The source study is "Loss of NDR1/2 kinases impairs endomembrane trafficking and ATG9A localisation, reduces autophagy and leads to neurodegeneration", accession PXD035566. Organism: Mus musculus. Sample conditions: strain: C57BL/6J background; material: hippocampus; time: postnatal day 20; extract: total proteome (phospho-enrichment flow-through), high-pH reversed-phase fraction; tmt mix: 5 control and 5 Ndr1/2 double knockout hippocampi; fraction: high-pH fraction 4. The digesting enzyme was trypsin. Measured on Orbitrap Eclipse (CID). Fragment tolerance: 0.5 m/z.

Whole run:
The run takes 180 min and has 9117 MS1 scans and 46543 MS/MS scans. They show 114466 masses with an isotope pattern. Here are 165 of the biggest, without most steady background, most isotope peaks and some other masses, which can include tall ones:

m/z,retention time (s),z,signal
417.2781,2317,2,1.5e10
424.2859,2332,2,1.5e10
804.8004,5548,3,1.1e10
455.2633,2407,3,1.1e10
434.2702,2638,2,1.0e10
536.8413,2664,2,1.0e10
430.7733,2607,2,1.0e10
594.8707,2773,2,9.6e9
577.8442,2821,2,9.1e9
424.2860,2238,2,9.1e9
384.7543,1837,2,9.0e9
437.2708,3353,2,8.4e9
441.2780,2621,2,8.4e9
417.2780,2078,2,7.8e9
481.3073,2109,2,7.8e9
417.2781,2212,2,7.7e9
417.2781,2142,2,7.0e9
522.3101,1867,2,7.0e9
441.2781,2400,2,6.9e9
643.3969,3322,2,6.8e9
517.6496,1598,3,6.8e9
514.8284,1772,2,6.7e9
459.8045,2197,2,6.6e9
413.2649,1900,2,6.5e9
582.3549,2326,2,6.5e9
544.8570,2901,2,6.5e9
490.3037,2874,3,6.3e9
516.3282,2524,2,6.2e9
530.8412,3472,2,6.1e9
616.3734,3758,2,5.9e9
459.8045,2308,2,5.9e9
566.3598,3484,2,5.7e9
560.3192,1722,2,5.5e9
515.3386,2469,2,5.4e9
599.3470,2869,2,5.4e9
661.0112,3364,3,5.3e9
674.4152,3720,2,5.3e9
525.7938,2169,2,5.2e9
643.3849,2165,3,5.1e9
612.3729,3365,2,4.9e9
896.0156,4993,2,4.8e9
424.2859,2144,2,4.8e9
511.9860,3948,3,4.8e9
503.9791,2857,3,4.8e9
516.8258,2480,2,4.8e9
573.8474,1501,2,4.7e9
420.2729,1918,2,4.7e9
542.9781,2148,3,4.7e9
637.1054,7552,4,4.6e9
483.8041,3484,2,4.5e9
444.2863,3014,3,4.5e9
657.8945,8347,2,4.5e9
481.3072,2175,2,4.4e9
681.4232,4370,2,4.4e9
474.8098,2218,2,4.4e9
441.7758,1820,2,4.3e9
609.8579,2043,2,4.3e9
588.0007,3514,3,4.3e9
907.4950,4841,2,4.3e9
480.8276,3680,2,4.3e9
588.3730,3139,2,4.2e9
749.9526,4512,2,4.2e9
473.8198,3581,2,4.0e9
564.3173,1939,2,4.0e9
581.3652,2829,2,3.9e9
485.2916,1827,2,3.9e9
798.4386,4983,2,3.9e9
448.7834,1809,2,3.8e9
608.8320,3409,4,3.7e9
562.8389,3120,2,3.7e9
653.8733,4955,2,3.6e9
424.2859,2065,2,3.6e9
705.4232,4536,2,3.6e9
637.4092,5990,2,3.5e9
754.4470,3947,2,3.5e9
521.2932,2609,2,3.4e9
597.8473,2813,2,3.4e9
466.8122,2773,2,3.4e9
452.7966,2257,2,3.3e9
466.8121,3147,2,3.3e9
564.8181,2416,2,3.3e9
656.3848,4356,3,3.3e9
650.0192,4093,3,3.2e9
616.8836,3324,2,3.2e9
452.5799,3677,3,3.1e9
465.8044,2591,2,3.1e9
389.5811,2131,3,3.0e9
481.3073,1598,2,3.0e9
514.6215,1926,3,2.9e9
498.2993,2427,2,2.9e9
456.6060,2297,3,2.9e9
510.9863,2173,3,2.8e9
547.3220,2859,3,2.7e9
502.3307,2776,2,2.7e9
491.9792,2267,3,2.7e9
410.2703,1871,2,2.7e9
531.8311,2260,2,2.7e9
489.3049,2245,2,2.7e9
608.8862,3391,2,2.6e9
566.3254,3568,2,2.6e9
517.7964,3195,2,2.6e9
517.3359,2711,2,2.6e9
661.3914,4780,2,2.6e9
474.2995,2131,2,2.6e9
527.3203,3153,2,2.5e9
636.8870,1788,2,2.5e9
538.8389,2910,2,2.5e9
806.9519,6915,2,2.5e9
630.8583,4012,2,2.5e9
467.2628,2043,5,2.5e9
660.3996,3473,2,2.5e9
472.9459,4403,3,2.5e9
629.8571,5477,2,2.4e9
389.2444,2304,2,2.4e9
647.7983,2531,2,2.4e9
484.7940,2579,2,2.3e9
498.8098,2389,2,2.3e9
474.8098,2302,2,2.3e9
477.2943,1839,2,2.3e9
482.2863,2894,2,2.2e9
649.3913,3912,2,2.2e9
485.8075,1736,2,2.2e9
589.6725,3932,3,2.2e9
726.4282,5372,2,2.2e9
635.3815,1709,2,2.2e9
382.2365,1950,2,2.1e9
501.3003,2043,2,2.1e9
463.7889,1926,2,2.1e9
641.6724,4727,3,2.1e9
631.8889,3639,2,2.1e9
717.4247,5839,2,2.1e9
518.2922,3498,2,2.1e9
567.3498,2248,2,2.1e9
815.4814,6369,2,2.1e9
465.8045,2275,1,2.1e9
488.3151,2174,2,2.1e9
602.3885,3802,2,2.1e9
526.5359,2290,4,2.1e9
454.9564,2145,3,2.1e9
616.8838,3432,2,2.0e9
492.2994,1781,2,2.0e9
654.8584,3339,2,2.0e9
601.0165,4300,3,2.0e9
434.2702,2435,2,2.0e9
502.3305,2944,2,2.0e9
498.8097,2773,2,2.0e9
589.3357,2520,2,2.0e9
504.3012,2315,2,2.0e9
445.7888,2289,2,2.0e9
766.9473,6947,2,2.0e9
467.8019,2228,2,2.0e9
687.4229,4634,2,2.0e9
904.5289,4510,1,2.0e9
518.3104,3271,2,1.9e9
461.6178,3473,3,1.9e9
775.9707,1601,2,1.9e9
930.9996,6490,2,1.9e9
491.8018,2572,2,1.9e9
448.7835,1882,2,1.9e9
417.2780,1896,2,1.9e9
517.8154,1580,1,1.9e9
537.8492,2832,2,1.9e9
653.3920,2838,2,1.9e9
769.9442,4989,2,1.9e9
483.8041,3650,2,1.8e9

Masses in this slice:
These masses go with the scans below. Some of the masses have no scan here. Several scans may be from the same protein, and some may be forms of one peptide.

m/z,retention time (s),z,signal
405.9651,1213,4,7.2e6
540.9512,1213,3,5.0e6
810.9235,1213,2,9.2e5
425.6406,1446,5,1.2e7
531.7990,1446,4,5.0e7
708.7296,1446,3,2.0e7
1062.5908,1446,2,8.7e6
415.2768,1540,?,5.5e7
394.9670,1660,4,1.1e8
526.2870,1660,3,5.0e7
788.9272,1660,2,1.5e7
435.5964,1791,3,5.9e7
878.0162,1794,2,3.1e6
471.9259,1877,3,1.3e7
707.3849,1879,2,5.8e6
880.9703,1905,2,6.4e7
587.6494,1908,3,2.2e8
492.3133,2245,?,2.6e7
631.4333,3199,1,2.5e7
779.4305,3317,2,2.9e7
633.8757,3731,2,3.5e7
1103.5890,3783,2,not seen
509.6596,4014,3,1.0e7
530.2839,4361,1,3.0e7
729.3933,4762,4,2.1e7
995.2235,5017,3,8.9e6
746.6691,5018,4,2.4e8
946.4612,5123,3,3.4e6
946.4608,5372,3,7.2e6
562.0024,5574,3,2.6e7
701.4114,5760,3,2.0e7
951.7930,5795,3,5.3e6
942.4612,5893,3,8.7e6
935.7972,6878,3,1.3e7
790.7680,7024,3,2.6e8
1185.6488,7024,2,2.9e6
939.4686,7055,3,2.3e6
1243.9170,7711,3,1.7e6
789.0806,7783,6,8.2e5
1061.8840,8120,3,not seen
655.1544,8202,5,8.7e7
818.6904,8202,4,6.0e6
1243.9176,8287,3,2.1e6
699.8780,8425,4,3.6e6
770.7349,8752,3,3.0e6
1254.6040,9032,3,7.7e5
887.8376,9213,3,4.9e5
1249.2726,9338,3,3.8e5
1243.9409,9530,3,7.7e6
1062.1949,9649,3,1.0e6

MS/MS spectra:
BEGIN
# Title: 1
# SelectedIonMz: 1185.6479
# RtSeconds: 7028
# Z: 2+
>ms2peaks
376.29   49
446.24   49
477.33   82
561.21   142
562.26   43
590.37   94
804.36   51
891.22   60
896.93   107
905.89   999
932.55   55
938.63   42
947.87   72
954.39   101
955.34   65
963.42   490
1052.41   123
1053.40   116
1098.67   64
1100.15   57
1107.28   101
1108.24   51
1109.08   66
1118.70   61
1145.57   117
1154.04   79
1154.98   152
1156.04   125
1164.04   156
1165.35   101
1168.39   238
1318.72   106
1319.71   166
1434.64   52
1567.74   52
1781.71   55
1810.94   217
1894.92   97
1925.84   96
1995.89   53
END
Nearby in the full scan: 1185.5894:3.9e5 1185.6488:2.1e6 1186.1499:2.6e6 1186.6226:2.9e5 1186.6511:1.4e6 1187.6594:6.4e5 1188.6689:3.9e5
Peak labels:
376.29  y1+ +K[TMT6plex]
477.33  y2+ +T
590.37  y3+ +L
804.36  y5+ +TL
932.55  y6+ +Q
1118.70  y8+ +SV
1318.72  y10+ +LS
905.89  y14++
963.42  y15++ +D
446.24  b2+ +[TMT6plex]-TD
561.21  b3+ +D
1052.41  b7+
1165.35  b8+ +L
896.93  y14-H2O++ or y14-NH3++
562.26  b3+ isotope
Best match: [TMT6plex]-TDDYGRDLSSVQTLLTK[TMT6plex]
Probability correct: 99%
Protein: Spectrin alpha chain, non-erythrocytic 1 (Sptan1, P16546)

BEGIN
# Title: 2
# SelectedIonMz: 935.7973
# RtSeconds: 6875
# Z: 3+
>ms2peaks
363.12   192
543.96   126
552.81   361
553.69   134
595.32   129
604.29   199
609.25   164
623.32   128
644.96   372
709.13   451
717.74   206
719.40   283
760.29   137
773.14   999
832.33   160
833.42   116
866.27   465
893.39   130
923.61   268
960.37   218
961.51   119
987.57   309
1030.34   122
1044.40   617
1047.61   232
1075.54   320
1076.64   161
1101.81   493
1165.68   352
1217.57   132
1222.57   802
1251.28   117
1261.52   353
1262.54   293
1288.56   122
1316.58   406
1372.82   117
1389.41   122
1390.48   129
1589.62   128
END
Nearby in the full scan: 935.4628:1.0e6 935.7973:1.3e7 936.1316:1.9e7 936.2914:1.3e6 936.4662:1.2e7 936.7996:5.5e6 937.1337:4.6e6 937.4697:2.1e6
Peak labels:
363.12  y3+ +GMR
604.29  y5+ +QL
719.40  y6+ +D
832.33  y7+ +L
960.37  y8+ +Q
1075.54  y9+ +D
1261.52  y10+ +W
623.32  b3+ +[TMT6plex]-YTE
760.29  b4+ +H
1047.61  b7+ +STV
552.81  b8++ +G
1217.57  b9+ +L
609.25  b9++
1288.56  b10+ +A
644.96  b10++
709.13  b11++ +Q
773.14  b12++ +Q
866.27  b13++ +W
923.61  b14++ +D
987.57  b15++ +Q
1044.40  b16++ +L
1101.81  b17++ +D
1165.68  b18++ +Q
1222.57  b19++ +L
1316.58  b21++ +GM
595.32  a3+
961.51  y8+ isotope
1076.64  y9+ isotope
1262.54  y10+ isotope
Best match: [TMT6plex]-YTEHSTVGLAQQWDQLDQLGMR
Probability correct: 99%
Protein: Spectrin alpha chain, non-erythrocytic 1 (Sptan1, P16546)

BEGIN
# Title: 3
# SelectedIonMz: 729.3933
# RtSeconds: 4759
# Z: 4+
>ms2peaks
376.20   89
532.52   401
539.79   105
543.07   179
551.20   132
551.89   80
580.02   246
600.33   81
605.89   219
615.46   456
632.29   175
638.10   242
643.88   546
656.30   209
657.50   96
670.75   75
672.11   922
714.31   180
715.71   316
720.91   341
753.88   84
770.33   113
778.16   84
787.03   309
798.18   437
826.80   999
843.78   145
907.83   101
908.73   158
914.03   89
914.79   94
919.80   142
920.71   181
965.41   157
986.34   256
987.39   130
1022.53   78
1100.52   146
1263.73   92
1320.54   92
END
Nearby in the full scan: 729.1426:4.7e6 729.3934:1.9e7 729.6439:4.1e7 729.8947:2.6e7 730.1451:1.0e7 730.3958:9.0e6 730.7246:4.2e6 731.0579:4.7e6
Peak labels:
376.20  y1+ +K[TMT6plex]
580.02  y8++
615.46  y9++ +A
672.11  y10++ +L
798.18  y12++ +HD
826.80  y13++ +G
907.83  y14++ +Y
605.89  y14+++
965.41  y15++ +N
643.88  y15+++
1022.53  y16++ +D
715.71  y17+++ +T
753.88  y18+++ +N
543.07  b3+ +[TMT6plex]-NQA
656.30  b4+ +L
770.33  b5+ +N
986.34  b7+ +TD
1100.52  b8+ +N
1263.73  b9+ +Y
632.29  b9++
1320.54  b10+ +G
787.03  b12++ +HD
843.78  b13++ +L
532.52  y2+ or y12+++
657.50  b4+ isotope
987.39  b7+ isotope
Best match: [TMT6plex]-NQALNTDNYGHDLASVQALQRK[TMT6plex]
Probability correct: 99%
Protein: Spectrin alpha chain, non-erythrocytic 1 (Sptan1, P16546)

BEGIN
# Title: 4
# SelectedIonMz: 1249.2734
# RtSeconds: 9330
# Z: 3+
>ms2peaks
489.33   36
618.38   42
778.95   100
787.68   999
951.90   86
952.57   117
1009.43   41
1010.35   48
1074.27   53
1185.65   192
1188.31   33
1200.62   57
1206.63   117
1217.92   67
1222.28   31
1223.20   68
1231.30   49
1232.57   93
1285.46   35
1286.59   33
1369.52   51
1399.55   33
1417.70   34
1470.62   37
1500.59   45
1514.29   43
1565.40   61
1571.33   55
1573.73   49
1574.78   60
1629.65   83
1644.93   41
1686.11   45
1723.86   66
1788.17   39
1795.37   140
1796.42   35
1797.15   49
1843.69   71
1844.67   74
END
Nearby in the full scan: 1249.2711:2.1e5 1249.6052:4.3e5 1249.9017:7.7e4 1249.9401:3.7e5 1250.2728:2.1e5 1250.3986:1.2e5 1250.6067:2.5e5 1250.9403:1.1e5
Peak labels:
489.33  y2+ +IK[TMT6plex]
618.38  y3+ +E
1573.73  y11+
787.68  y11++
951.90  y14++ +LTD
1074.27  y16++ +ED
1231.30  y19++ +NAE
1369.52  y21++ +FE
1285.46  b9+
1399.55  b10+ +N
1470.62  b11+ +A
1843.69  b14+ +EED
1629.65  b26++
1686.11  b27++ +I
1222.28  y19-H2O++
1286.59  b9+ isotope
1844.67  b14+ isotope
Best match: [TMT6plex]-ASAFNSW[Oxidation]FENAEEDLTDPVRC[Carbamidomethyl]NSLEEIK[TMT6plex]
Probability correct: 35%
Protein: Spectrin alpha chain, non-erythrocytic 1 (Sptan1, P16546), if the peptide is right

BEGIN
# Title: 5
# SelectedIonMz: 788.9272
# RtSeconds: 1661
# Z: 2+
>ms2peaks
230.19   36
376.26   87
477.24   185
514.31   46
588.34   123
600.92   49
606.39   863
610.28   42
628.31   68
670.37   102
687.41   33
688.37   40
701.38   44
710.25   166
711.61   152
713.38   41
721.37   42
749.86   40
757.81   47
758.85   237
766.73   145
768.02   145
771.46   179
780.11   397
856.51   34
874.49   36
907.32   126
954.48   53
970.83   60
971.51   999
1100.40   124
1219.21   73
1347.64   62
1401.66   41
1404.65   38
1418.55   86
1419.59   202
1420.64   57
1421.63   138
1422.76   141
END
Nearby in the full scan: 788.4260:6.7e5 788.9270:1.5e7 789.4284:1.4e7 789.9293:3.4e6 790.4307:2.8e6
Peak labels:
376.26  y1+ +K[TMT6plex]
477.24  y2+ +T
606.39  y3+ +E
721.37  y4+ +D
907.32  y6+ +DA
600.92  y8++ +HR
514.31  b2+ +[TMT6plex]-FH
670.37  b3+ +R
856.51  b5+ +DA
971.51  b6+ +D
1100.40  b7+ +E
588.34  y3-H2O+
954.48  b6-NH3+
780.11  prec-H2O++
Best match: [TMT6plex]-FHRDADETK[TMT6plex]
Probability correct: 99%
Protein: Spectrin alpha chain, non-erythrocytic 1 (Sptan1, P16546)

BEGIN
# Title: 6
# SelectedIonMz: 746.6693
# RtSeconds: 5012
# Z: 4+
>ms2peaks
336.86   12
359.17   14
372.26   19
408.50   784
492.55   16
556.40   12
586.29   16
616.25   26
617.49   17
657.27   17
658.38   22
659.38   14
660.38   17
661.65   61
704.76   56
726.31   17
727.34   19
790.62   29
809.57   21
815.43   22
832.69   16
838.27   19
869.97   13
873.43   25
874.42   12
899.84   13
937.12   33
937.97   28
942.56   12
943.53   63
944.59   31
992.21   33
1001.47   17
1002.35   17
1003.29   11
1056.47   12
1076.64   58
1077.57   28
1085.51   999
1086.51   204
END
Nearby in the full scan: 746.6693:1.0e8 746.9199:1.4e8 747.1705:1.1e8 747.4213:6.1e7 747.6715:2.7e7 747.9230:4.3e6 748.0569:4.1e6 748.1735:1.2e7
Peak labels:
616.25  y6+
873.43  y8+ +EQ
1085.51  y20++
815.43  b3+ +[TMT6plex]-K[TMT6plex]LD
408.50  b3++
874.42  y8+ isotope
Best match: [TMT6plex]-K[TMT6plex]LDPAQSASRENLLEEQGSIALR
Probability correct: 99%
Protein: Spectrin alpha chain, non-erythrocytic 1 (Sptan1, P16546)

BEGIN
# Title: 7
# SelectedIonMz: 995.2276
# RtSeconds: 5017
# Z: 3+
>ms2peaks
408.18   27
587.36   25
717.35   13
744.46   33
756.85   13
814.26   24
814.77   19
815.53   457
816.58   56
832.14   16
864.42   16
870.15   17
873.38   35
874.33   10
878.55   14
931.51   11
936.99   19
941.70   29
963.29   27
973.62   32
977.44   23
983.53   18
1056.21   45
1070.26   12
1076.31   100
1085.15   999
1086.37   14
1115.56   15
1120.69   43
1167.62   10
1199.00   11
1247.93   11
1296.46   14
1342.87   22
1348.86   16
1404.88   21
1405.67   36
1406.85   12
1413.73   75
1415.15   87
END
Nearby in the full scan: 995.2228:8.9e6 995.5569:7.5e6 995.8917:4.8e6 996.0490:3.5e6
Same neutral mass as scan 6, at another charge and at about the same time. The peaks in common include that scan's b3+, b3++, y8+ and y20++.
Peak labels:
744.46  y7+
873.38  y8+ +E
1342.87  y12+
814.26  y14++ +RE
1085.15  y20++
587.36  b1+ +[TMT6plex]-K[TMT6plex]
815.53  b3+ +LD
408.18  b3++
1056.21  b15++
1120.69  b16++ +E
1405.67  b22++
1076.31  y20-H2O++
816.58  b3+ isotope
874.33  y8+ isotope
Best match: [TMT6plex]-K[TMT6plex]LDPAQSASRENLLEEQGSIALR
Probability correct: 99%
Protein: Spectrin alpha chain, non-erythrocytic 1 (Sptan1, P16546)

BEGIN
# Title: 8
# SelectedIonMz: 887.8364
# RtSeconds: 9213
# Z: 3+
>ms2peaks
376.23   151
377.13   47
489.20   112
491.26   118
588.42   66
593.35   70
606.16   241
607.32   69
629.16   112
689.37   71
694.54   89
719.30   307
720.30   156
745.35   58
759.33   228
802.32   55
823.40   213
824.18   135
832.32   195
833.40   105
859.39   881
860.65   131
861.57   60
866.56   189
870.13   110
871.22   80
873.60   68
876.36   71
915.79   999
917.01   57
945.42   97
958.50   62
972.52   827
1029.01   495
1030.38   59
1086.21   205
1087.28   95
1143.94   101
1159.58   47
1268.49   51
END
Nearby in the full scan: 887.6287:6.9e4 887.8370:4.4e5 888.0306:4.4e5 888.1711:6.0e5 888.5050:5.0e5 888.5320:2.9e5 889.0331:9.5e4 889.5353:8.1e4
Peak labels:
376.23  y1+ +K[TMT6plex]
491.26  y2+ +N[Deamidated]
606.16  y3+ +D
719.30  y4+ +L
832.32  y5+ +I
945.42  y6+ +L
593.35  b7++
759.33  b10++ +AME
823.40  b11++ +E
915.79  b13++ +AL
1029.01  b15++ +IL
1086.21  b16++ +D
1143.94  b17++ +N[Deamidated]
694.54  b9++ or y10-H2O++
859.39  y14++ or b12++
972.52  b14++ or y16-H2O++
377.13  y1+ isotope
607.32  y3+ isotope
720.30  y4+ isotope
833.40  y5+ isotope
Best match: [TMT6plex]-K[TMT6plex]IEDLGAAMEEALILDN[Deamidated]K[TMT6plex]
Probability correct: 99%
Protein: Spectrin alpha chain, non-erythrocytic 1 (Sptan1, P16546)

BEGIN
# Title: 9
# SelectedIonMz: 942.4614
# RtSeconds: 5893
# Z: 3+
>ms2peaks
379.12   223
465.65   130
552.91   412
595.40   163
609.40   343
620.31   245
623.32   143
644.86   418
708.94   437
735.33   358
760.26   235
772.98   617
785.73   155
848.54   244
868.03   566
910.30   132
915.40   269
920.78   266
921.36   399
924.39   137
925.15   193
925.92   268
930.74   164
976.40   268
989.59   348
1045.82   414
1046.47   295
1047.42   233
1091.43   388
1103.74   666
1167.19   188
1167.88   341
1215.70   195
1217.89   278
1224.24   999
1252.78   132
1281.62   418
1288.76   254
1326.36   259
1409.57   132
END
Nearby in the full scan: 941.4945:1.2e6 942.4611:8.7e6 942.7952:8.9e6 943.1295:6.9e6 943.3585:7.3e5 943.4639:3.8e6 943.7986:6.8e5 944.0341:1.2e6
Against scan 2, the neutral mass is about 19.99 Da heavier. Recurring here: that scan's b4+, b8++, b9+, b9++, b10+, b10++, b11++ and b12++. Shifted by that mass, divided by the ion's charge: scan 2's b21++ to 1326.36, y10+ to 1281.62.
Peak labels:
379.12  y3+ +GM[Oxidation]R
620.31  y5+ +QL
735.33  y6+ +D
848.54  y7+ +L
976.40  y8+ +Q
1091.43  y9+ +D
1281.62  y10+ +W[Trp->Kynurenin]
1409.57  y11+ +Q
623.32  b3+ +[TMT6plex]-YTE
760.26  b4+ +H
552.91  b8++
1217.89  b9+ +L
609.40  b9++
1288.76  b10+ +A
644.86  b10++
708.94  b11++ +Q
772.98  b12++ +Q
868.03  b13++ +W[Trp->Kynurenin]
925.92  b14++ +D
989.59  b15++ +Q
1045.82  b16++ +L
1103.74  b17++ +D
1167.88  b18++ +Q
1224.24  b19++ +L
1252.78  b20++ +G
1326.36  b21++ +M[Oxidation]
595.40  a3+
Best match: [TMT6plex]-YTEHSTVGLAQQW[Trp->Kynurenin]DQLDQLGM[Oxidation]R
Probability correct: 90%
Protein: Spectrin alpha chain, non-erythrocytic 1 (Sptan1, P16546)

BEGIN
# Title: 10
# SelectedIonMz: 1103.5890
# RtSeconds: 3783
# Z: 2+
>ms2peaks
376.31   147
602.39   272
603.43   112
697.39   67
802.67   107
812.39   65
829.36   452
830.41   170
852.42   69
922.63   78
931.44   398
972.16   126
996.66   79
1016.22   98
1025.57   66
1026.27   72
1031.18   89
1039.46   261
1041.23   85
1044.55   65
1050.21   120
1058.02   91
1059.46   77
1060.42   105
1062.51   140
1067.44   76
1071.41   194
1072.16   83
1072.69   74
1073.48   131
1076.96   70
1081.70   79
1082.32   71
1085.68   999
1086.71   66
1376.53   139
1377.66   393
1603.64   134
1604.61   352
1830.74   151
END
Peak labels:
376.31  y1+ +K[TMT6plex]
602.39  y3+ +LI
1016.22  y7+
1376.53  y10+ +VC[Carbamidomethyl]T
931.44  y14++
829.36  b5+
1603.64  b12+
697.39  b4-NH3+
812.39  b5-NH3+
1071.41  b7-NH3+
1060.42  a7+
603.43  y3+ isotope
830.41  b5+ isotope
Best match: [TMT6plex]-DRVNDVC[Carbamidomethyl]TNGQDLIK[TMT6plex] with an M+1 precursor
Probability correct: 75%
Protein: Spectrin alpha chain, non-erythrocytic 1 (Sptan1, P16546), if the peptide is right

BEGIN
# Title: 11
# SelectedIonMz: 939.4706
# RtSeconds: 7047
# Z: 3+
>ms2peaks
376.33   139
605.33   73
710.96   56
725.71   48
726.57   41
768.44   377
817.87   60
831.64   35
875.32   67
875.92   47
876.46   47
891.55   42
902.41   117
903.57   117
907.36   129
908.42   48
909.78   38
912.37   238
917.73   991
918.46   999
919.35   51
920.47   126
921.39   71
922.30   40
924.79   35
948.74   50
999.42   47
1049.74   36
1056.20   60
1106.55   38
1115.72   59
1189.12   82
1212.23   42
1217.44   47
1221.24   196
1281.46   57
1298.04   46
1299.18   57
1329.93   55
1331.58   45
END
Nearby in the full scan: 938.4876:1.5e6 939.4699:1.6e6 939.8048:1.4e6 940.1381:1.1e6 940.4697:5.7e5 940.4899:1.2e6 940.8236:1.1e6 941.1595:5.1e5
Peak labels:
376.33  y1+ +K[TMT6plex]
605.33  y3+ +ND
920.47  y5+ +W[Oxidation]I
1281.46  y8+ +VM[Oxidation]D
710.96  b9++
768.44  b10++ +D
817.87  b11++ +V
891.55  b12++ +M[Oxidation]
1106.55  b15++ +DW[Oxidation]I
1221.24  b17++ +ND
902.41  y5-H2O+
1212.23  b17-H2O++
921.39  y5+ isotope
Best match: [TMT6plex]-LVQYLREC[Carbamidomethyl]EDVM[Oxidation]DW[Oxidation]INDK[TMT6plex]
Probability correct: 40%
Protein: Spectrin alpha chain, non-erythrocytic 1 (Sptan1, P16546), if the peptide is right

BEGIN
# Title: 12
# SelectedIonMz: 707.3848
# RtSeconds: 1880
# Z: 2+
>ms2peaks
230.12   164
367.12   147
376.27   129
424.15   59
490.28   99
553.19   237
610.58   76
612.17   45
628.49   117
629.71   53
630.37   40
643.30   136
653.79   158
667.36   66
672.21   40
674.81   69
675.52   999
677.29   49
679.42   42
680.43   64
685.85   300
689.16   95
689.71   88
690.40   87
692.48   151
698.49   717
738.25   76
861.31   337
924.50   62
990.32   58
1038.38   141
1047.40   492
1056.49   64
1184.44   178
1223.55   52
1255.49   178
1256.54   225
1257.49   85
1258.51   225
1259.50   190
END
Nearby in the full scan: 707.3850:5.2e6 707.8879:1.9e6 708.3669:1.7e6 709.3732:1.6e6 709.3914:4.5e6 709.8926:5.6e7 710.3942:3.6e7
Peak labels:
376.27  y1+ +K[TMT6plex]
490.28  y2+ +N
861.31  y5+ +GQW
990.32  y6+ +E
1047.40  y7+ +G
367.12  b1+ +[TMT6plex]-H
424.15  b2+ +G
553.19  b3+ +E
738.25  b5+ +GQ
924.50  b6+ +W
1038.38  b7+ +N
698.49  prec-H2O++
Best match: [TMT6plex]-HGEGQWNK[TMT6plex]
Probability correct: 99%
Protein: Bisphosphoglycerate mutase (Bpgm, P15327)

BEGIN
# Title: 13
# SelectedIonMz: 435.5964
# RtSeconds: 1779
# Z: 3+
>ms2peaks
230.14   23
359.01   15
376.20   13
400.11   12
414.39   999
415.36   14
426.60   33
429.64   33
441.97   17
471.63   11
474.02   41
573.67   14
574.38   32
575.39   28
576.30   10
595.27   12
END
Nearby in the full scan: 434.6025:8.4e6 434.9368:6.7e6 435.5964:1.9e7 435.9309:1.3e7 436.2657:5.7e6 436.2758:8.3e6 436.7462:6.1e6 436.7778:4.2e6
Peak labels:
474.02  y6++
429.64  prec-H2O+++
Best match: [TMT6plex]-EPM[Oxidation]VARK[TMT6plex]
Probability correct: 90%
Protein: Spectrin alpha chain, non-erythrocytic 1 (Sptan1, P16546)

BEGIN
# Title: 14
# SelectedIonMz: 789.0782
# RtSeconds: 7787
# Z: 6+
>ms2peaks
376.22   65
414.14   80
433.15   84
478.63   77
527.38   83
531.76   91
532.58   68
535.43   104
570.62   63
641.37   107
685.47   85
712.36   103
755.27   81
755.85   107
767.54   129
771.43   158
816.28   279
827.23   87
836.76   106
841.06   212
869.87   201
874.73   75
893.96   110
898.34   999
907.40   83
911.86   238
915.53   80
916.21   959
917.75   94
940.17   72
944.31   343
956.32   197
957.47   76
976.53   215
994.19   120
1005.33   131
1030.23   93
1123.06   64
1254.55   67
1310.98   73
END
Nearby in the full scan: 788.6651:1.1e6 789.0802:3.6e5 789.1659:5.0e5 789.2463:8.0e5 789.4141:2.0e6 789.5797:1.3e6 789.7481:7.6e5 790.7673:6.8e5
Peak labels:
376.22  y1+ +K[TMT6plex]
531.76  y7++
414.14  b2+ +[TMT6plex]-AL
527.38  b3+ +I
641.37  b4+ +N
712.36  b5+ +A
827.23  b6+ +D
956.32  b7+ +E
478.63  b7++
535.43  b8++ +L
570.62  b9++ +A
1254.55  b10+ +N
685.47  b11++ +D
957.47  b7+ isotope
Best match: [TMT6plex]-ALINADELANDVAGAEALLDRHQEHK[TMT6plex]GEIDAHEDSFK[TMT6plex]
Probability correct: 90%
Protein: Spectrin alpha chain, non-erythrocytic 1 (Sptan1, P16546)

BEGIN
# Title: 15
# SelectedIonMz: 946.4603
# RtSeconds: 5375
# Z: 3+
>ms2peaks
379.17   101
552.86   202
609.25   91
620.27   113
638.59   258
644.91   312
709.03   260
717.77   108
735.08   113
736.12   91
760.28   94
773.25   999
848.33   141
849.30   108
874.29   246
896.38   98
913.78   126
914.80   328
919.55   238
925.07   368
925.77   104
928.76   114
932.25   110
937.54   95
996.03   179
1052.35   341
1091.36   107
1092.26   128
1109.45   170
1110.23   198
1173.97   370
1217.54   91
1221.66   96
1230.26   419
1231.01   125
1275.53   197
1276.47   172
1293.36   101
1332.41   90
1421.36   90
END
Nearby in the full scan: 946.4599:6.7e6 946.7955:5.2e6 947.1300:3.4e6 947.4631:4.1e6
Relative to scan 9, the neutral mass is about 12.00 Da heavier. Shared peaks include that scan's b10++, b11++, b12++, y3+, y5+, y6+, y7+ and y9+. Shifted by that mass, divided by the ion's charge: scan 9's b13++ to 874.29, b17++ to 1109.45, b18++ to 1173.97, b19++ to 1230.26, b21++ to 1332.41.
Peak labels:
379.17  y3+ +GM[Oxidation]R
620.27  y5+ +QL
735.08  y6+ +D
848.33  y7+ +L
1091.36  y9+ +DQ
1293.36  y10+ +W[Oxidation]
1421.36  y11+ +Q
896.38  y15++
760.28  b4+
552.86  b8++
1217.54  b9+ +L
609.25  b9++
644.91  b10++ +A
709.03  b11++ +Q
773.25  b12++ +Q
874.29  b13++ +W[Oxidation]
1052.35  b16++ +DQL
1109.45  b17++ +D
1173.97  b18++ +Q
1230.26  b19++ +L
1332.41  b21++ +GM[Oxidation]
1275.53  y10-H2O+
1276.47  y10-H2O+ isotope
Best match: [TMT6plex]-YTEHSTVGLAQQW[Oxidation]DQLDQLGM[Oxidation]R
Probability correct: 90%
Protein: Spectrin alpha chain, non-erythrocytic 1 (Sptan1, P16546)

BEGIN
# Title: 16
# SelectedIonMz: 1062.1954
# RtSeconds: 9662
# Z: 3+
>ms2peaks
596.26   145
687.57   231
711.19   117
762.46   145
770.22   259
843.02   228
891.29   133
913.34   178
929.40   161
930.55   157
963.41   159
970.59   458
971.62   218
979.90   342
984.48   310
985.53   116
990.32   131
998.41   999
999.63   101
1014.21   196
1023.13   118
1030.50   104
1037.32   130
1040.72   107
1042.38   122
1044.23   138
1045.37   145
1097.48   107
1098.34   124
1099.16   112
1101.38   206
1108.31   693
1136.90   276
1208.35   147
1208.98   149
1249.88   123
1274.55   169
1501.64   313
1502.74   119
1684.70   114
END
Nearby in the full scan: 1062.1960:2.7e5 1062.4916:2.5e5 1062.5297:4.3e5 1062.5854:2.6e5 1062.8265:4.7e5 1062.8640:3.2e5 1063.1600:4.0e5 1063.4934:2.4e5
Peak labels:
596.26  y3+ +YGK[TMT6plex]
913.34  y6+ +SDD
984.48  y7+ +A
1097.48  y8+ +L
963.41  y15++
1249.88  y19++
929.40  b6+
1042.38  b7+ +L
1101.38  b16++
1136.90  b17++ +A
1274.55  y10-NH3+
711.19  y4+ or y11++
985.53  y7+ isotope
Best match: [TMT6plex]-NVEDIELW[Dioxidation]LYEVEGHLASDDYGK[TMT6plex]
Probability correct: 35%
Protein: Spectrin alpha chain, non-erythrocytic 1 (Sptan1, P16546), if the peptide is right

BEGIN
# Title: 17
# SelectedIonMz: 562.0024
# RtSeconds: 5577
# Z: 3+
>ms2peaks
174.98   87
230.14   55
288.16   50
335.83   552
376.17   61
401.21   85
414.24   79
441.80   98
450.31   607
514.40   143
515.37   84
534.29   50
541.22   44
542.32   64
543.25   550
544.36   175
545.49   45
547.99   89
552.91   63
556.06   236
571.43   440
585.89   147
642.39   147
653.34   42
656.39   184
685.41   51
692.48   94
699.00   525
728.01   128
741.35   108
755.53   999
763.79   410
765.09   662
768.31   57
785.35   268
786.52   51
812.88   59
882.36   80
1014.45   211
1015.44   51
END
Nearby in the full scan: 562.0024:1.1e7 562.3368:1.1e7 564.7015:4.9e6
Peak labels:
174.98  y1+ +R
288.16  y2+ +L
401.21  y3+ +L
514.40  y4+ +L
335.83  y5++ +R
571.43  y9++
692.48  y11++ +LE
414.24  b2+ +[TMT6plex]-AL
543.25  b3+ +E
656.39  b4+ +L
1014.45  b7+ +END
585.89  b8++ +R
642.39  b9++ +L
699.00  b10++ +L
755.53  b11++ +L
653.34  y5-NH3+
450.31  y7++ or b6++
785.35  b5+ or y6+
556.06  prec-H2O+++
544.36  b3+ isotope
1015.44  b7+ isotope
Best match: [TMT6plex]-ALELENDRLLLR
Probability correct: 99%
Protein: Lamin-B2 (Lmnb2, P21619)

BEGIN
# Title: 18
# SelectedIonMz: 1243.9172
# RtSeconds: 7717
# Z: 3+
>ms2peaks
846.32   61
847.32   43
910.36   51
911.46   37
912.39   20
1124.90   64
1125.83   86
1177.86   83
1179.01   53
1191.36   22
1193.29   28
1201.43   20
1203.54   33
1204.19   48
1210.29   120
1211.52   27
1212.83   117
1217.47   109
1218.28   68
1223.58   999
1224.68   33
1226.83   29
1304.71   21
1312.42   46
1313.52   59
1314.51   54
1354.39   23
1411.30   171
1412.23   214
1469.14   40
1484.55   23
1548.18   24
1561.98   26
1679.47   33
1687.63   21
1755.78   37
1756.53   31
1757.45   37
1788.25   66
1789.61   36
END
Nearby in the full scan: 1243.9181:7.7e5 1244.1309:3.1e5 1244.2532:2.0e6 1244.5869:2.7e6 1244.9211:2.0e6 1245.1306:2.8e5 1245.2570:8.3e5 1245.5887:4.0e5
Peak labels:
910.36  y5+
1412.23  y20++
1312.42  b8+
911.46  y5+ isotope
Best match: [TMT6plex]-QQYEQC[Carbamidomethyl]MDLQLFYRDTEQVDNWM[Oxidation]SK[TMT6plex]
Probability correct: 55%
Protein: Spectrin alpha chain, non-erythrocytic 1 (Sptan1, P16546), if the peptide is right

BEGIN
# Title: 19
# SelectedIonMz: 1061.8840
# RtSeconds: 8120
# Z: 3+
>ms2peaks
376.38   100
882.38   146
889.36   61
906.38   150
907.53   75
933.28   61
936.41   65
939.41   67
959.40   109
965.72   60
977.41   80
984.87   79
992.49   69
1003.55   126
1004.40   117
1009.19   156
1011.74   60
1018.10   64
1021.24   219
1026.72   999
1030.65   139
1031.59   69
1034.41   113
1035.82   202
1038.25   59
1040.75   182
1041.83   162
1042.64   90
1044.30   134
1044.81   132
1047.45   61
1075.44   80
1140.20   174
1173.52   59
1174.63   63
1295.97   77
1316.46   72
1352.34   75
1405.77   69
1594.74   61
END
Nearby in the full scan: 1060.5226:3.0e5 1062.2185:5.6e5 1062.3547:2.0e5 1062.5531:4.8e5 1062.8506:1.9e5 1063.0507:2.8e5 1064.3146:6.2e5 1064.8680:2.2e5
Peak labels:
376.38  y1+ +K[TMT6plex]
1173.52  y8+
1035.82  y16++
977.41  b7+
1026.72  y16-H2O++
959.40  b7-H2O+
Best match: [TMT6plex]-TSADEIMHQDIVPLC[Carbamidomethyl]AADIQEQLK[TMT6plex]
Probability correct: 45%
Protein: Guanine nucleotide exchange factor DBS (Mcf2l, D3YUF4), if the peptide is right

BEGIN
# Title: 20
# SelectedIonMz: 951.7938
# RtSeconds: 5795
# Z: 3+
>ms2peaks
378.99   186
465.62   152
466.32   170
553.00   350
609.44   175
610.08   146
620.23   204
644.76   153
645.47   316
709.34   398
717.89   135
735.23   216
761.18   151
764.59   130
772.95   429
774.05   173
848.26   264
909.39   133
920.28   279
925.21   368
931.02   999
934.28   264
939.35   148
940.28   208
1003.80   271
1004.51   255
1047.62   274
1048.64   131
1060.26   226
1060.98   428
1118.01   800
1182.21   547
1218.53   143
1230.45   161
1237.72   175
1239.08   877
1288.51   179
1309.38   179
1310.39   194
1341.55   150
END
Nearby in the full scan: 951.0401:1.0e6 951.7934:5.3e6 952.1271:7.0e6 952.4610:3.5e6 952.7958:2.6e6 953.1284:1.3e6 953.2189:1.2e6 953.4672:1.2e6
Compared with scan 15, this peptide measures about 16.00 Da heavier. Shared peaks include that scan's b9++, b10++, b11++, b12++, y3+, y5+, y6+ and y7+. Shifted by that mass, divided by the ion's charge: that scan's b16++ to 1060.26, y10+ to 1309.38.
Peak labels:
378.99  y3+ +GM[Oxidation]R
620.23  y5+ +QL
735.23  y6+ +D
848.26  y7+ +L
1309.38  y10+ +W[Dioxidation]DQ
1047.62  y18++
553.00  b8++
609.44  b9++ +L
1288.51  b10+ +A
644.76  b10++
709.34  b11++ +Q
772.95  b12++ +Q
939.35  b14++ +W[Dioxidation]D
1060.26  b16++ +QL
1118.01  b17++ +D
920.28  a6+
1003.80  y17++ or b15++
Best match: [TMT6plex]-YTEHSTVGLAQQW[Dioxidation]DQLDQLGM[Oxidation]R
Probability correct: 85%
Protein: Spectrin alpha chain, non-erythrocytic 1 (Sptan1, P16546)

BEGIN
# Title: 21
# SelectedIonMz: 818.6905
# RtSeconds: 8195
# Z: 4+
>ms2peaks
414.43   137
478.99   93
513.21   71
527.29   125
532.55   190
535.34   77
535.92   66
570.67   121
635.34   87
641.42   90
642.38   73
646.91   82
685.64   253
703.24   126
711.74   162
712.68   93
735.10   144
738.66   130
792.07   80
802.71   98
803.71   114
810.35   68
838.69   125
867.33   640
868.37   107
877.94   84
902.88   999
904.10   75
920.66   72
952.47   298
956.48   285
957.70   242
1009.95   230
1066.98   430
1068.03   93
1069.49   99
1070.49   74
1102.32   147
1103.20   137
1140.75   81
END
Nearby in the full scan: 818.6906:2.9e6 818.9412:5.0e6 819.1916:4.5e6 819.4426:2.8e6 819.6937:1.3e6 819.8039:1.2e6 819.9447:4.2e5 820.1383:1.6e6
Compared with scan 14, this peptide measures about 1457.69 Da lighter. The peaks in common include scan 14's b3+, b4+, b7+ and b8++.
Peak labels:
513.21  y2+ +HK[TMT6plex]
532.55  y6++
738.66  y10++
838.69  y12++ +AE
867.33  y13++ +G
902.88  y14++ +A
952.47  y15++ +V
635.34  y15+++
1009.95  y16++ +D
1066.98  y17++ +N
1102.32  y18++ +A
527.29  b3+ +[TMT6plex]-ALI
641.42  b4+ +N
956.48  b7+ +ADE
1069.49  b8+ +L
535.34  b8++
1140.75  b9+ +A
920.66  b24+++
414.43  b2+ or b6++
735.10  y18+++ or b12++
1070.49  b8+ isotope
Best match: [TMT6plex]-ALINADELANDVAGAEALLDRHQEHK[TMT6plex]
Probability correct: 99%
Protein: Spectrin alpha chain, non-erythrocytic 1 (Sptan1, P16546)

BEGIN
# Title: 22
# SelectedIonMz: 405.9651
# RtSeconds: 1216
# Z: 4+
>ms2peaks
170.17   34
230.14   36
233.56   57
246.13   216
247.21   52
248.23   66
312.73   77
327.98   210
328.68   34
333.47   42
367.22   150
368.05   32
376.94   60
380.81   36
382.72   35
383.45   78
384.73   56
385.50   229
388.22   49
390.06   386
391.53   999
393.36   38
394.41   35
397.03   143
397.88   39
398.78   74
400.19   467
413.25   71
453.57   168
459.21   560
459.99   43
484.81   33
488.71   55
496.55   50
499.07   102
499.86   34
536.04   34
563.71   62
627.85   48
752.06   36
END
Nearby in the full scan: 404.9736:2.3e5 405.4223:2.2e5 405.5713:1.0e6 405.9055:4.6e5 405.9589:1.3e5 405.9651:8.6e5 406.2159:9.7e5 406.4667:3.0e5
Peak labels:
246.13  y2+ +AR
499.07  y8++
627.85  y10++ +QE
367.22  b1+ +[TMT6plex]-H
459.21  b5++
453.57  b9-H2O+++ or b9-NH3+++
368.05  b1+ isotope
Best match: [TMT6plex]-HQEHRTEIDAR
Probability correct: 99%
Protein: Spectrin alpha chain, non-erythrocytic 1 (Sptan1, P16546)

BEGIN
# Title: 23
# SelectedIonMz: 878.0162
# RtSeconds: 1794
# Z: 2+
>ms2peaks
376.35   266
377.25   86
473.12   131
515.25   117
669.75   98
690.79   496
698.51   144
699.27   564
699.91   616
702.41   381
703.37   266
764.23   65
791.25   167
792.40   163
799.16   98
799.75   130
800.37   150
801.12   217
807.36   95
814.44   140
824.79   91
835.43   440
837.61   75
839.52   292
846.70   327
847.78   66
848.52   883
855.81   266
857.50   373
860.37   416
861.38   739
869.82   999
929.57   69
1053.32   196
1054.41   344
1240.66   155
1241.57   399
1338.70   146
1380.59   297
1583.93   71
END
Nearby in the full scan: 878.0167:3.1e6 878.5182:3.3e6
Peak labels:
376.35  y1+ +K[TMT6plex]
702.41  y4+ +GLR
1240.66  y9+
515.25  b2+ +[TMT6plex]-ER
699.27  b4+ +PS
1053.32  b7+ +QPE
690.79  b10++ +GLR
814.44  y5-NH3+
869.82  prec-NH3++
377.25  y1+ isotope
Best match: [TMT6plex]-ERPSQPEGLRK[TMT6plex]
Probability correct: 90%
Protein: Eukaryotic translation initiation factor 4 gamma 1 (Eif4g1, Q6NZJ6)

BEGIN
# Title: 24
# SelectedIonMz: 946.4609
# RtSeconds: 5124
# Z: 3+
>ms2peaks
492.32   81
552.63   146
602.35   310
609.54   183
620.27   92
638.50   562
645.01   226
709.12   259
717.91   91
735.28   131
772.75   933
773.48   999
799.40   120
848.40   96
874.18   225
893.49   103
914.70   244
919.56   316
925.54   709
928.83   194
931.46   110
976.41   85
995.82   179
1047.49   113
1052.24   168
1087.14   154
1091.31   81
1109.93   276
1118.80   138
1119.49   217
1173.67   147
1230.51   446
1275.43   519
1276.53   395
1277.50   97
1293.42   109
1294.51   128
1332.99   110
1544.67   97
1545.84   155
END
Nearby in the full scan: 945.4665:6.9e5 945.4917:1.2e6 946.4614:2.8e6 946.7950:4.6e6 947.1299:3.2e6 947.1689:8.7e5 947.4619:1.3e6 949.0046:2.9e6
Same precursor as scan 15, but 4 min earlier. Recurring here: scan 15's b17++, b18++, b19++, y5+, y6+, y7+, y9+ and y10+.
Peak labels:
492.32  y4+
620.27  y5+ +Q
735.28  y6+ +D
848.40  y7+ +L
976.41  y8+ +Q
1091.31  y9+ +D
1293.42  y10+ +W[Oxidation]
1047.49  b7+
552.63  b8++ +G
609.54  b9++ +L
645.01  b10++ +A
709.12  b11++ +Q
1544.67  b12+ +Q
772.75  b12++
874.18  b13++ +W[Oxidation]
931.46  b14++ +D
1052.24  b16++ +QL
1109.93  b17++ +D
1173.67  b18++ +Q
1230.51  b19++ +L
602.35  y5-H2O+
995.82  b15++ or y17++
Best match: [TMT6plex]-YTEHSTVGLAQQW[Oxidation]DQLDQLGM[Oxidation]R
Probability correct: 90%
Protein: Spectrin alpha chain, non-erythrocytic 1 (Sptan1, P16546)

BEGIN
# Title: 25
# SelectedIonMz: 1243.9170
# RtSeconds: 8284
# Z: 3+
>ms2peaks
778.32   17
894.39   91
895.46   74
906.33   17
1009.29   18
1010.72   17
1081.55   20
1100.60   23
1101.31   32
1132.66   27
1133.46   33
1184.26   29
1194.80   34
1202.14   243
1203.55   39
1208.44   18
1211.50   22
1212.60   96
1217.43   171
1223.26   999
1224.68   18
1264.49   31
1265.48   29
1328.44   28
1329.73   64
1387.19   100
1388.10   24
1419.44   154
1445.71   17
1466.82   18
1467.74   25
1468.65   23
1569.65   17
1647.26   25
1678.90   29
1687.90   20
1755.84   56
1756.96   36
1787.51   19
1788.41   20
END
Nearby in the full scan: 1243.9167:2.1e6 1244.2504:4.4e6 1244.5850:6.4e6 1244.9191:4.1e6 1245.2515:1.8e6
Peak labels:
894.39  y5+
1328.44  b8+
1569.65  b10+ +LQ
1132.66  b15++
Best match: [TMT6plex]-QQYEQC[Carbamidomethyl]M[Oxidation]DLQLFYRDTEQVDNWMSK[TMT6plex]
Probability correct: 90%
Protein: Spectrin alpha chain, non-erythrocytic 1 (Sptan1, P16546)

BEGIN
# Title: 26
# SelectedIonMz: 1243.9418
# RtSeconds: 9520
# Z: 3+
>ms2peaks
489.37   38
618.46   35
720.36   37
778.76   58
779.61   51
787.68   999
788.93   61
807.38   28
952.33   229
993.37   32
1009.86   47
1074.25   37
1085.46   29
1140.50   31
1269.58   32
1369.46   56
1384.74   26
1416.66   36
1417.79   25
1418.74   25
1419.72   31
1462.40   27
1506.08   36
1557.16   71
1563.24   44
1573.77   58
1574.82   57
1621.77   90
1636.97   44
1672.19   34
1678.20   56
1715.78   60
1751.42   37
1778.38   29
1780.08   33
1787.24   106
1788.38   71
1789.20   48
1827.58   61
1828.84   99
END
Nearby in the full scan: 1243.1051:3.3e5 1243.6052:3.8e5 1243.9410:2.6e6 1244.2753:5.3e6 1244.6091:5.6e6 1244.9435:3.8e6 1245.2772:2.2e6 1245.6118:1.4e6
Peak labels:
489.37  y2+ +IK[TMT6plex]
618.46  y3+ +E
1573.77  y11+
787.68  y11++
952.33  y14++ +LTD
1074.25  y16++ +ED
1369.46  y21++
1462.40  y22++ +W
720.36  b5+
807.38  b6+ +S
993.37  b7+ +W
1140.50  b8+ +F
1269.58  b9+ +E
1827.58  b14+
1574.82  y11+ isotope
Best match: [TMT6plex]-ASAFNSWFENAEEDLTDPVRC[Carbamidomethyl]NSLEEIK[TMT6plex]
Probability correct: 99%
Protein: Spectrin alpha chain, non-erythrocytic 1 (Sptan1, P16546)

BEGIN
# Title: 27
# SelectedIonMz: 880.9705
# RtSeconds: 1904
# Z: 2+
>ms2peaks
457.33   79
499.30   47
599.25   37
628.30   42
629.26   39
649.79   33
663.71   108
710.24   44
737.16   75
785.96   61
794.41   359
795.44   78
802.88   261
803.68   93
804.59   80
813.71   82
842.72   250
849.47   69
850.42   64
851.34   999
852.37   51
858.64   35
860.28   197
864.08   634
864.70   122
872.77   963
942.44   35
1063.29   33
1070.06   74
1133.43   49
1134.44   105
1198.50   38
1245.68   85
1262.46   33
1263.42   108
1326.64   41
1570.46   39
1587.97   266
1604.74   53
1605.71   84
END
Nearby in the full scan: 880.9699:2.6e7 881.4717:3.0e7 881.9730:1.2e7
Peak labels:
1133.43  y9+
1262.46  y10+ +E
499.30  b2+ +[TMT6plex]-LR
628.30  b3+ +E
813.71  b5+ +AN
663.71  b9++
794.41  b11++ +FN
1245.68  y10-NH3+
872.77  prec-NH3++
Best match: [TMT6plex]-LREANQQQQFNR
Probability correct: 99%
Protein: Spectrin alpha chain, non-erythrocytic 1 (Sptan1, P16546)

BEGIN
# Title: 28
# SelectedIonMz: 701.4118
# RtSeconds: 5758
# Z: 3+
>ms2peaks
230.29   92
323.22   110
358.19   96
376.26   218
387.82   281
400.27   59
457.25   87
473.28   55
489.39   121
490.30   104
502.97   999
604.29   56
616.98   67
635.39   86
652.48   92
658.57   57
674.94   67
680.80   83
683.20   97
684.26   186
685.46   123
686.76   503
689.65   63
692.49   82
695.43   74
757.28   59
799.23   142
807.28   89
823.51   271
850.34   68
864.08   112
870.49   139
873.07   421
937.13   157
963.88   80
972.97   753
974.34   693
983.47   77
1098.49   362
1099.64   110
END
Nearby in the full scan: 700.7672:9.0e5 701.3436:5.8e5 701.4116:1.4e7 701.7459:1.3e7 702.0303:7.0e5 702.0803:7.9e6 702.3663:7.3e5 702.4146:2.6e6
Peak labels:
376.26  y1+ +K[TMT6plex]
489.39  y2+ +L
323.22  y3++ +R
387.82  y4++ +E
502.97  y6++ +TE
616.98  y8++ +ID
652.48  y9++ +A
473.28  y10+++ +L
823.51  y12++ +TQ
873.07  y13++ +V
358.19  b1+ +[TMT6plex]-Q
457.25  b2+ +V
400.27  b5++ +TQL
870.49  b6+ +A
983.47  b7+ +I
1098.49  b8+ +D
807.28  b12++
864.08  b13++ or y13-H2O++
695.43  prec-H2O+++
1099.64  b8+ isotope
Best match: [TMT6plex]-QVTQLAIDTEERLK[TMT6plex]
Probability correct: 99%
Protein: Eukaryotic translation initiation factor 4 gamma 1 (Eif4g1, Q6NZJ6)

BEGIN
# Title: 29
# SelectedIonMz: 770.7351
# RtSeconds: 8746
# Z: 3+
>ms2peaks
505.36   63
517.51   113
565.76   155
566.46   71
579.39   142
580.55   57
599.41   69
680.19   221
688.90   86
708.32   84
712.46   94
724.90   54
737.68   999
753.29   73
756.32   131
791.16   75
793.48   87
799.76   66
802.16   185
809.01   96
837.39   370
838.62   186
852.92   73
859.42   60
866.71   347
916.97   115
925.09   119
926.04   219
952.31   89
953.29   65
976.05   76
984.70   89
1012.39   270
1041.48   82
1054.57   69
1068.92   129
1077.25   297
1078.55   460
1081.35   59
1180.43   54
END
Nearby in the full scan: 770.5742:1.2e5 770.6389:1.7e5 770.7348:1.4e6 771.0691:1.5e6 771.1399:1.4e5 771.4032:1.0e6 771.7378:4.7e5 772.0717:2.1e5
Peak labels:
579.39  y4+
708.32  y5+ +E
837.39  y6+ +E
952.31  y7+ +D
1081.35  y8+ +E
1180.43  y9+ +V
799.76  y12++ +FRD
984.70  y15++ +QQL
599.41  b3+ +[TMT6plex]-LQQ
712.46  b4+ +L
859.42  b5+ +F
680.19  b9++
737.68  b10++ +D
802.16  b11++ +E
866.71  b12++ +E
916.97  b13++ +T
1012.39  b14++ +W[Trp->Kynurenin]
1068.92  b15++ +I
580.55  y4+ isotope
953.29  y7+ isotope
Best match: [TMT6plex]-LQQLFRDVEDEETW[Trp->Kynurenin]IR
Probability correct: 85%
Protein: Spectrin alpha chain, non-erythrocytic 1 (Sptan1, P16546)

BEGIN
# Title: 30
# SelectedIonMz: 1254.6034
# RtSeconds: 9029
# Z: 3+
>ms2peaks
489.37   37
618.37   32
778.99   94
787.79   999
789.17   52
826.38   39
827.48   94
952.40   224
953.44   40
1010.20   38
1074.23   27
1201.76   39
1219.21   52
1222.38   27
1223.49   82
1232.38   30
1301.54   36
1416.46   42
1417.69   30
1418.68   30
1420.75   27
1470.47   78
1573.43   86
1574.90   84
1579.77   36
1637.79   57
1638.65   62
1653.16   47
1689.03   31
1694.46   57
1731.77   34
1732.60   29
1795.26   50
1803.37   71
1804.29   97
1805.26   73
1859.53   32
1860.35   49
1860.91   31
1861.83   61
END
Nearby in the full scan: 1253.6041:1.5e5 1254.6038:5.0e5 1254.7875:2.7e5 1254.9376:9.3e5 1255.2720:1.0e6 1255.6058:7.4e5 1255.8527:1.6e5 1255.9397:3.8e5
Peak labels:
489.37  y2+ +IK[TMT6plex]
618.37  y3+ +E
787.79  y11++
1689.03  y12+ +D
952.40  y14++ +LT
1074.23  y16++ +ED
1301.54  b9+
Best match: [TMT6plex]-ASAFNSW[Dioxidation]FENAEEDLTDPVRC[Carbamidomethyl]NSLEEIK[TMT6plex]
Probability correct: 35%
Protein: Spectrin alpha chain, non-erythrocytic 1 (Sptan1, P16546), if the peptide is right

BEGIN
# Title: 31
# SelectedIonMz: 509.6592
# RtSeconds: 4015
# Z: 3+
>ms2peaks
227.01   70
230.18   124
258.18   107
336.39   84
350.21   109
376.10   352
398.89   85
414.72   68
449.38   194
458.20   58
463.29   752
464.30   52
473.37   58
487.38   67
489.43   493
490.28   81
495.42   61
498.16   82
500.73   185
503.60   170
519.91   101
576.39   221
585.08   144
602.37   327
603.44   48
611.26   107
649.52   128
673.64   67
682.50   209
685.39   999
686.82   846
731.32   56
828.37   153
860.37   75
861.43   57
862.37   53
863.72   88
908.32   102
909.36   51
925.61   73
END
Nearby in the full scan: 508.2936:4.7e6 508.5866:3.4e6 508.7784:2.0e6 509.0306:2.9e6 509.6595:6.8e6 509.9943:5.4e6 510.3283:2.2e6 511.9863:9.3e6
Peak labels:
376.10  y1+ +K[TMT6plex]
489.43  y2+ +L
602.37  y3+ +I
731.32  y4+ +E
828.37  y5+ +P
414.72  y5++
585.08  y8++ +RIA
258.18  b2++ +[TMT6plex]-ER
350.21  b4++ +IA
398.89  b5++ +P
925.61  b6+ +E
463.29  b6++
519.91  b7++ +I
576.39  b8++ +L
611.26  b3-NH3+
487.38  a2+
503.60  prec-H2O+++
490.28  y2+ isotope
603.44  y3+ isotope
Best match: [TMT6plex]-ERIAPEILK[TMT6plex]
Probability correct: 99%
Protein: Bisphosphoglycerate mutase (Bpgm, P15327)

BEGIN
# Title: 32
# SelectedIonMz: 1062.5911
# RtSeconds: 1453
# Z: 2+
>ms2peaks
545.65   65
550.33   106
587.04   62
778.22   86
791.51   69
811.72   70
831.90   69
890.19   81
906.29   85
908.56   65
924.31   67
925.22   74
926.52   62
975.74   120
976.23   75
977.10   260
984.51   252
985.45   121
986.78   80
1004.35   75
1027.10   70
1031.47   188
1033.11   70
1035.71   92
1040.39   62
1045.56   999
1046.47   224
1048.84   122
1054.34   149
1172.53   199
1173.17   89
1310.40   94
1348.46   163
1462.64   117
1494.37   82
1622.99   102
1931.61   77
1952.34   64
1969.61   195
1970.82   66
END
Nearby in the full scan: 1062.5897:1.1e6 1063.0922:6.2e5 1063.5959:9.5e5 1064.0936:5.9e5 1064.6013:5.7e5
Peak labels:
550.33  y3+ +SSK[TMT6plex]
906.29  y6+ +ENI
1035.71  y7+ +E
1172.53  y8+ +H
587.04  y8++
Best match: [TMT6plex]-K[TMT6plex]NNHHEENISSK[TMT6plex]
Probability correct: 90%
Protein: Spectrin alpha chain, non-erythrocytic 1 (Sptan1, P16546)

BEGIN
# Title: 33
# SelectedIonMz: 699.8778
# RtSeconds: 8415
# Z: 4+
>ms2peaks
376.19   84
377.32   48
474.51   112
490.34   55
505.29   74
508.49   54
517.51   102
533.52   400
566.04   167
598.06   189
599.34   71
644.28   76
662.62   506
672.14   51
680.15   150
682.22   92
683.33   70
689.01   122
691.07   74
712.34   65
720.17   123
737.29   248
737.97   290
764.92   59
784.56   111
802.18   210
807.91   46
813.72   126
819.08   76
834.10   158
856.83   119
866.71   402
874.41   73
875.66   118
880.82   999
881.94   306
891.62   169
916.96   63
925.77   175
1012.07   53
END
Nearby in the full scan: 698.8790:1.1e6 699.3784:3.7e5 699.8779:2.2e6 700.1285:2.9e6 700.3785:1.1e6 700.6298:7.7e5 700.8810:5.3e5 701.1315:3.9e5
Compared with scan 29, the neutral mass is about 486.30 Da heavier. The peaks in common include scan 29's b3+, b4+, b9++, b10++, b11++, b12++, b13++ and b14++.
Peak labels:
376.19  y1+ +K[TMT6plex]
505.29  y2+ +E
533.52  y6++
598.06  y7++ +E
662.62  y8++ +E
720.17  y9++ +D
784.56  y10++ +E
834.10  y11++ +V
891.62  y12++ +D
819.08  y17+++
599.34  b3+ +[TMT6plex]-LQQ
712.34  b4+ +L
508.49  b6++ +FR
566.04  b7++ +D
680.15  b9++ +VE
737.29  b10++ +D
802.18  b11++ +E
866.71  b12++ +E
916.96  b13++ +T
1012.07  b14++ +W[Trp->Kynurenin]
Best match: [TMT6plex]-LQQLFRDVEDEETW[Trp->Kynurenin]IREK[TMT6plex]
Probability correct: 90%
Protein: Spectrin alpha chain, non-erythrocytic 1 (Sptan1, P16546)

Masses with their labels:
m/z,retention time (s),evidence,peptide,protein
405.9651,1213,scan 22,[TMT6plex]-HQEHRTEIDAR,Sptan1
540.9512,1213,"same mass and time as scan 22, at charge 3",[TMT6plex]-HQEHRTEIDAR,Sptan1
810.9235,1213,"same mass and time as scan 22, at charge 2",[TMT6plex]-HQEHRTEIDAR,Sptan1
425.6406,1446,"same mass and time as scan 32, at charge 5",[TMT6plex]-K[TMT6plex]NNHHEENISSK[TMT6plex],Sptan1
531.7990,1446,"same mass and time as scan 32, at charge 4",[TMT6plex]-K[TMT6plex]NNHHEENISSK[TMT6plex],Sptan1
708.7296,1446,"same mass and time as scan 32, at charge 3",[TMT6plex]-K[TMT6plex]NNHHEENISSK[TMT6plex],Sptan1
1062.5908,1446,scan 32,[TMT6plex]-K[TMT6plex]NNHHEENISSK[TMT6plex],Sptan1
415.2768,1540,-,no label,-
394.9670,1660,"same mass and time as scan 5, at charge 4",[TMT6plex]-FHRDADETK[TMT6plex],Sptan1
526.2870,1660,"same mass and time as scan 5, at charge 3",[TMT6plex]-FHRDADETK[TMT6plex],Sptan1
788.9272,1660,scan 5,[TMT6plex]-FHRDADETK[TMT6plex],Sptan1
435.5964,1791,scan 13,[TMT6plex]-EPM[Oxidation]VARK[TMT6plex],Sptan1
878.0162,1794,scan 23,[TMT6plex]-ERPSQPEGLRK[TMT6plex],Eif4g1
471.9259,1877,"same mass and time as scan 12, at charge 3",[TMT6plex]-HGEGQWNK[TMT6plex],Bpgm
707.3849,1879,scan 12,[TMT6plex]-HGEGQWNK[TMT6plex],Bpgm
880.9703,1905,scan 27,[TMT6plex]-LREANQQQQFNR,Sptan1
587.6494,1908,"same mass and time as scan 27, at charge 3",[TMT6plex]-LREANQQQQFNR,Sptan1
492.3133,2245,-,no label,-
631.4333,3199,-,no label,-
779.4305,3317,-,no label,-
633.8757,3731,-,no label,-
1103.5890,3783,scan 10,[TMT6plex]-DRVNDVC[Carbamidomethyl]TNGQDLIK[TMT6plex] with an M+1 precursor (uncertain),"Sptan1, if the peptide is right"
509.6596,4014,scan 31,[TMT6plex]-ERIAPEILK[TMT6plex],Bpgm
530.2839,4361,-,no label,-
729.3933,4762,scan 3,[TMT6plex]-NQALNTDNYGHDLASVQALQRK[TMT6plex],Sptan1
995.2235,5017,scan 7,[TMT6plex]-K[TMT6plex]LDPAQSASRENLLEEQGSIALR,Sptan1
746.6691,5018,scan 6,[TMT6plex]-K[TMT6plex]LDPAQSASRENLLEEQGSIALR,Sptan1
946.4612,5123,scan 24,[TMT6plex]-YTEHSTVGLAQQW[Oxidation]DQLDQLGM[Oxidation]R,Sptan1
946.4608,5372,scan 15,[TMT6plex]-YTEHSTVGLAQQW[Oxidation]DQLDQLGM[Oxidation]R,Sptan1
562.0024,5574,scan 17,[TMT6plex]-ALELENDRLLLR,Lmnb2
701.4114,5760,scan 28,[TMT6plex]-QVTQLAIDTEERLK[TMT6plex],Eif4g1
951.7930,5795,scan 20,[TMT6plex]-YTEHSTVGLAQQW[Dioxidation]DQLDQLGM[Oxidation]R,Sptan1
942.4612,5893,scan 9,[TMT6plex]-YTEHSTVGLAQQW[Trp->Kynurenin]DQLDQLGM[Oxidation]R,Sptan1
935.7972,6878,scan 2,[TMT6plex]-YTEHSTVGLAQQWDQLDQLGMR,Sptan1
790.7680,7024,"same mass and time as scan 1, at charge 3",[TMT6plex]-TDDYGRDLSSVQTLLTK[TMT6plex],Sptan1
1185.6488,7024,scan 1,[TMT6plex]-TDDYGRDLSSVQTLLTK[TMT6plex],Sptan1
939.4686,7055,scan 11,[TMT6plex]-LVQYLREC[Carbamidomethyl]EDVM[Oxidation]DW[Oxidation]INDK[TMT6plex] (only a guess),"Sptan1, if the peptide is right"
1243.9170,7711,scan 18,[TMT6plex]-QQYEQC[Carbamidomethyl]MDLQLFYRDTEQVDNWM[Oxidation]SK[TMT6plex] (uncertain),"Sptan1, if the peptide is right"
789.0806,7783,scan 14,[TMT6plex]-ALINADELANDVAGAEALLDRHQEHK[TMT6plex]GEIDAHEDSFK[TMT6plex],Sptan1
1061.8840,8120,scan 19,[TMT6plex]-TSADEIMHQDIVPLC[Carbamidomethyl]AADIQEQLK[TMT6plex] (only a guess),"Mcf2l, if the peptide is right"
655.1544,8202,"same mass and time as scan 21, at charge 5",[TMT6plex]-ALINADELANDVAGAEALLDRHQEHK[TMT6plex],Sptan1
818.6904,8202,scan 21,[TMT6plex]-ALINADELANDVAGAEALLDRHQEHK[TMT6plex],Sptan1
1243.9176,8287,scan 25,[TMT6plex]-QQYEQC[Carbamidomethyl]M[Oxidation]DLQLFYRDTEQVDNWMSK[TMT6plex],Sptan1
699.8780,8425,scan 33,[TMT6plex]-LQQLFRDVEDEETW[Trp->Kynurenin]IREK[TMT6plex],Sptan1
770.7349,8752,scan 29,[TMT6plex]-LQQLFRDVEDEETW[Trp->Kynurenin]IR,Sptan1
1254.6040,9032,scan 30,[TMT6plex]-ASAFNSW[Dioxidation]FENAEEDLTDPVRC[Carbamidomethyl]NSLEEIK[TMT6plex] (only a guess),"Sptan1, if the peptide is right"
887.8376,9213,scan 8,[TMT6plex]-K[TMT6plex]IEDLGAAMEEALILDN[Deamidated]K[TMT6plex],Sptan1
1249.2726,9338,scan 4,[TMT6plex]-ASAFNSW[Oxidation]FENAEEDLTDPVRC[Carbamidomethyl]NSLEEIK[TMT6plex] (only a guess),"Sptan1, if the peptide is right"
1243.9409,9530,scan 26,[TMT6plex]-ASAFNSWFENAEEDLTDPVRC[Carbamidomethyl]NSLEEIK[TMT6plex],Sptan1
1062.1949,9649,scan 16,[TMT6plex]-NVEDIELW[Dioxidation]LYEVEGHLASDDYGK[TMT6plex] (only a guess),"Sptan1, if the peptide is right"

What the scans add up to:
- Scans 1, 2, 3, 5, 6, 7, 8, 9, 13, 14, 15, 20, 21, 22, 24, 25, 26, 27, 29, 32 and 33: 16 peptides of Spectrin alpha chain, non-erythrocytic 1 (Sptan1, P16546). These scans cover residues 382-418, 461-485, 674-685, 771-777, 786-803, 1023-1045, 1238-1246, 1253-1274, 1381-1391, 1939-1950, 2001-2017, 2100-2127 and 2264-2303 of its 2472 residues. Scans 4, 10, 11, 16, 18 and 30 may belong here too.
- Scans 12 and 31: 2 peptides of Bisphosphoglycerate mutase (Bpgm, P15327). These scans cover residues 11-18 and 171-179 of its 259 residues.
- Scans 23 and 28: 2 peptides of Eukaryotic translation initiation factor 4 gamma 1 (Eif4g1, Q6NZJ6). These scans cover residues 786-799 and 1198-1208 of its 1600 residues.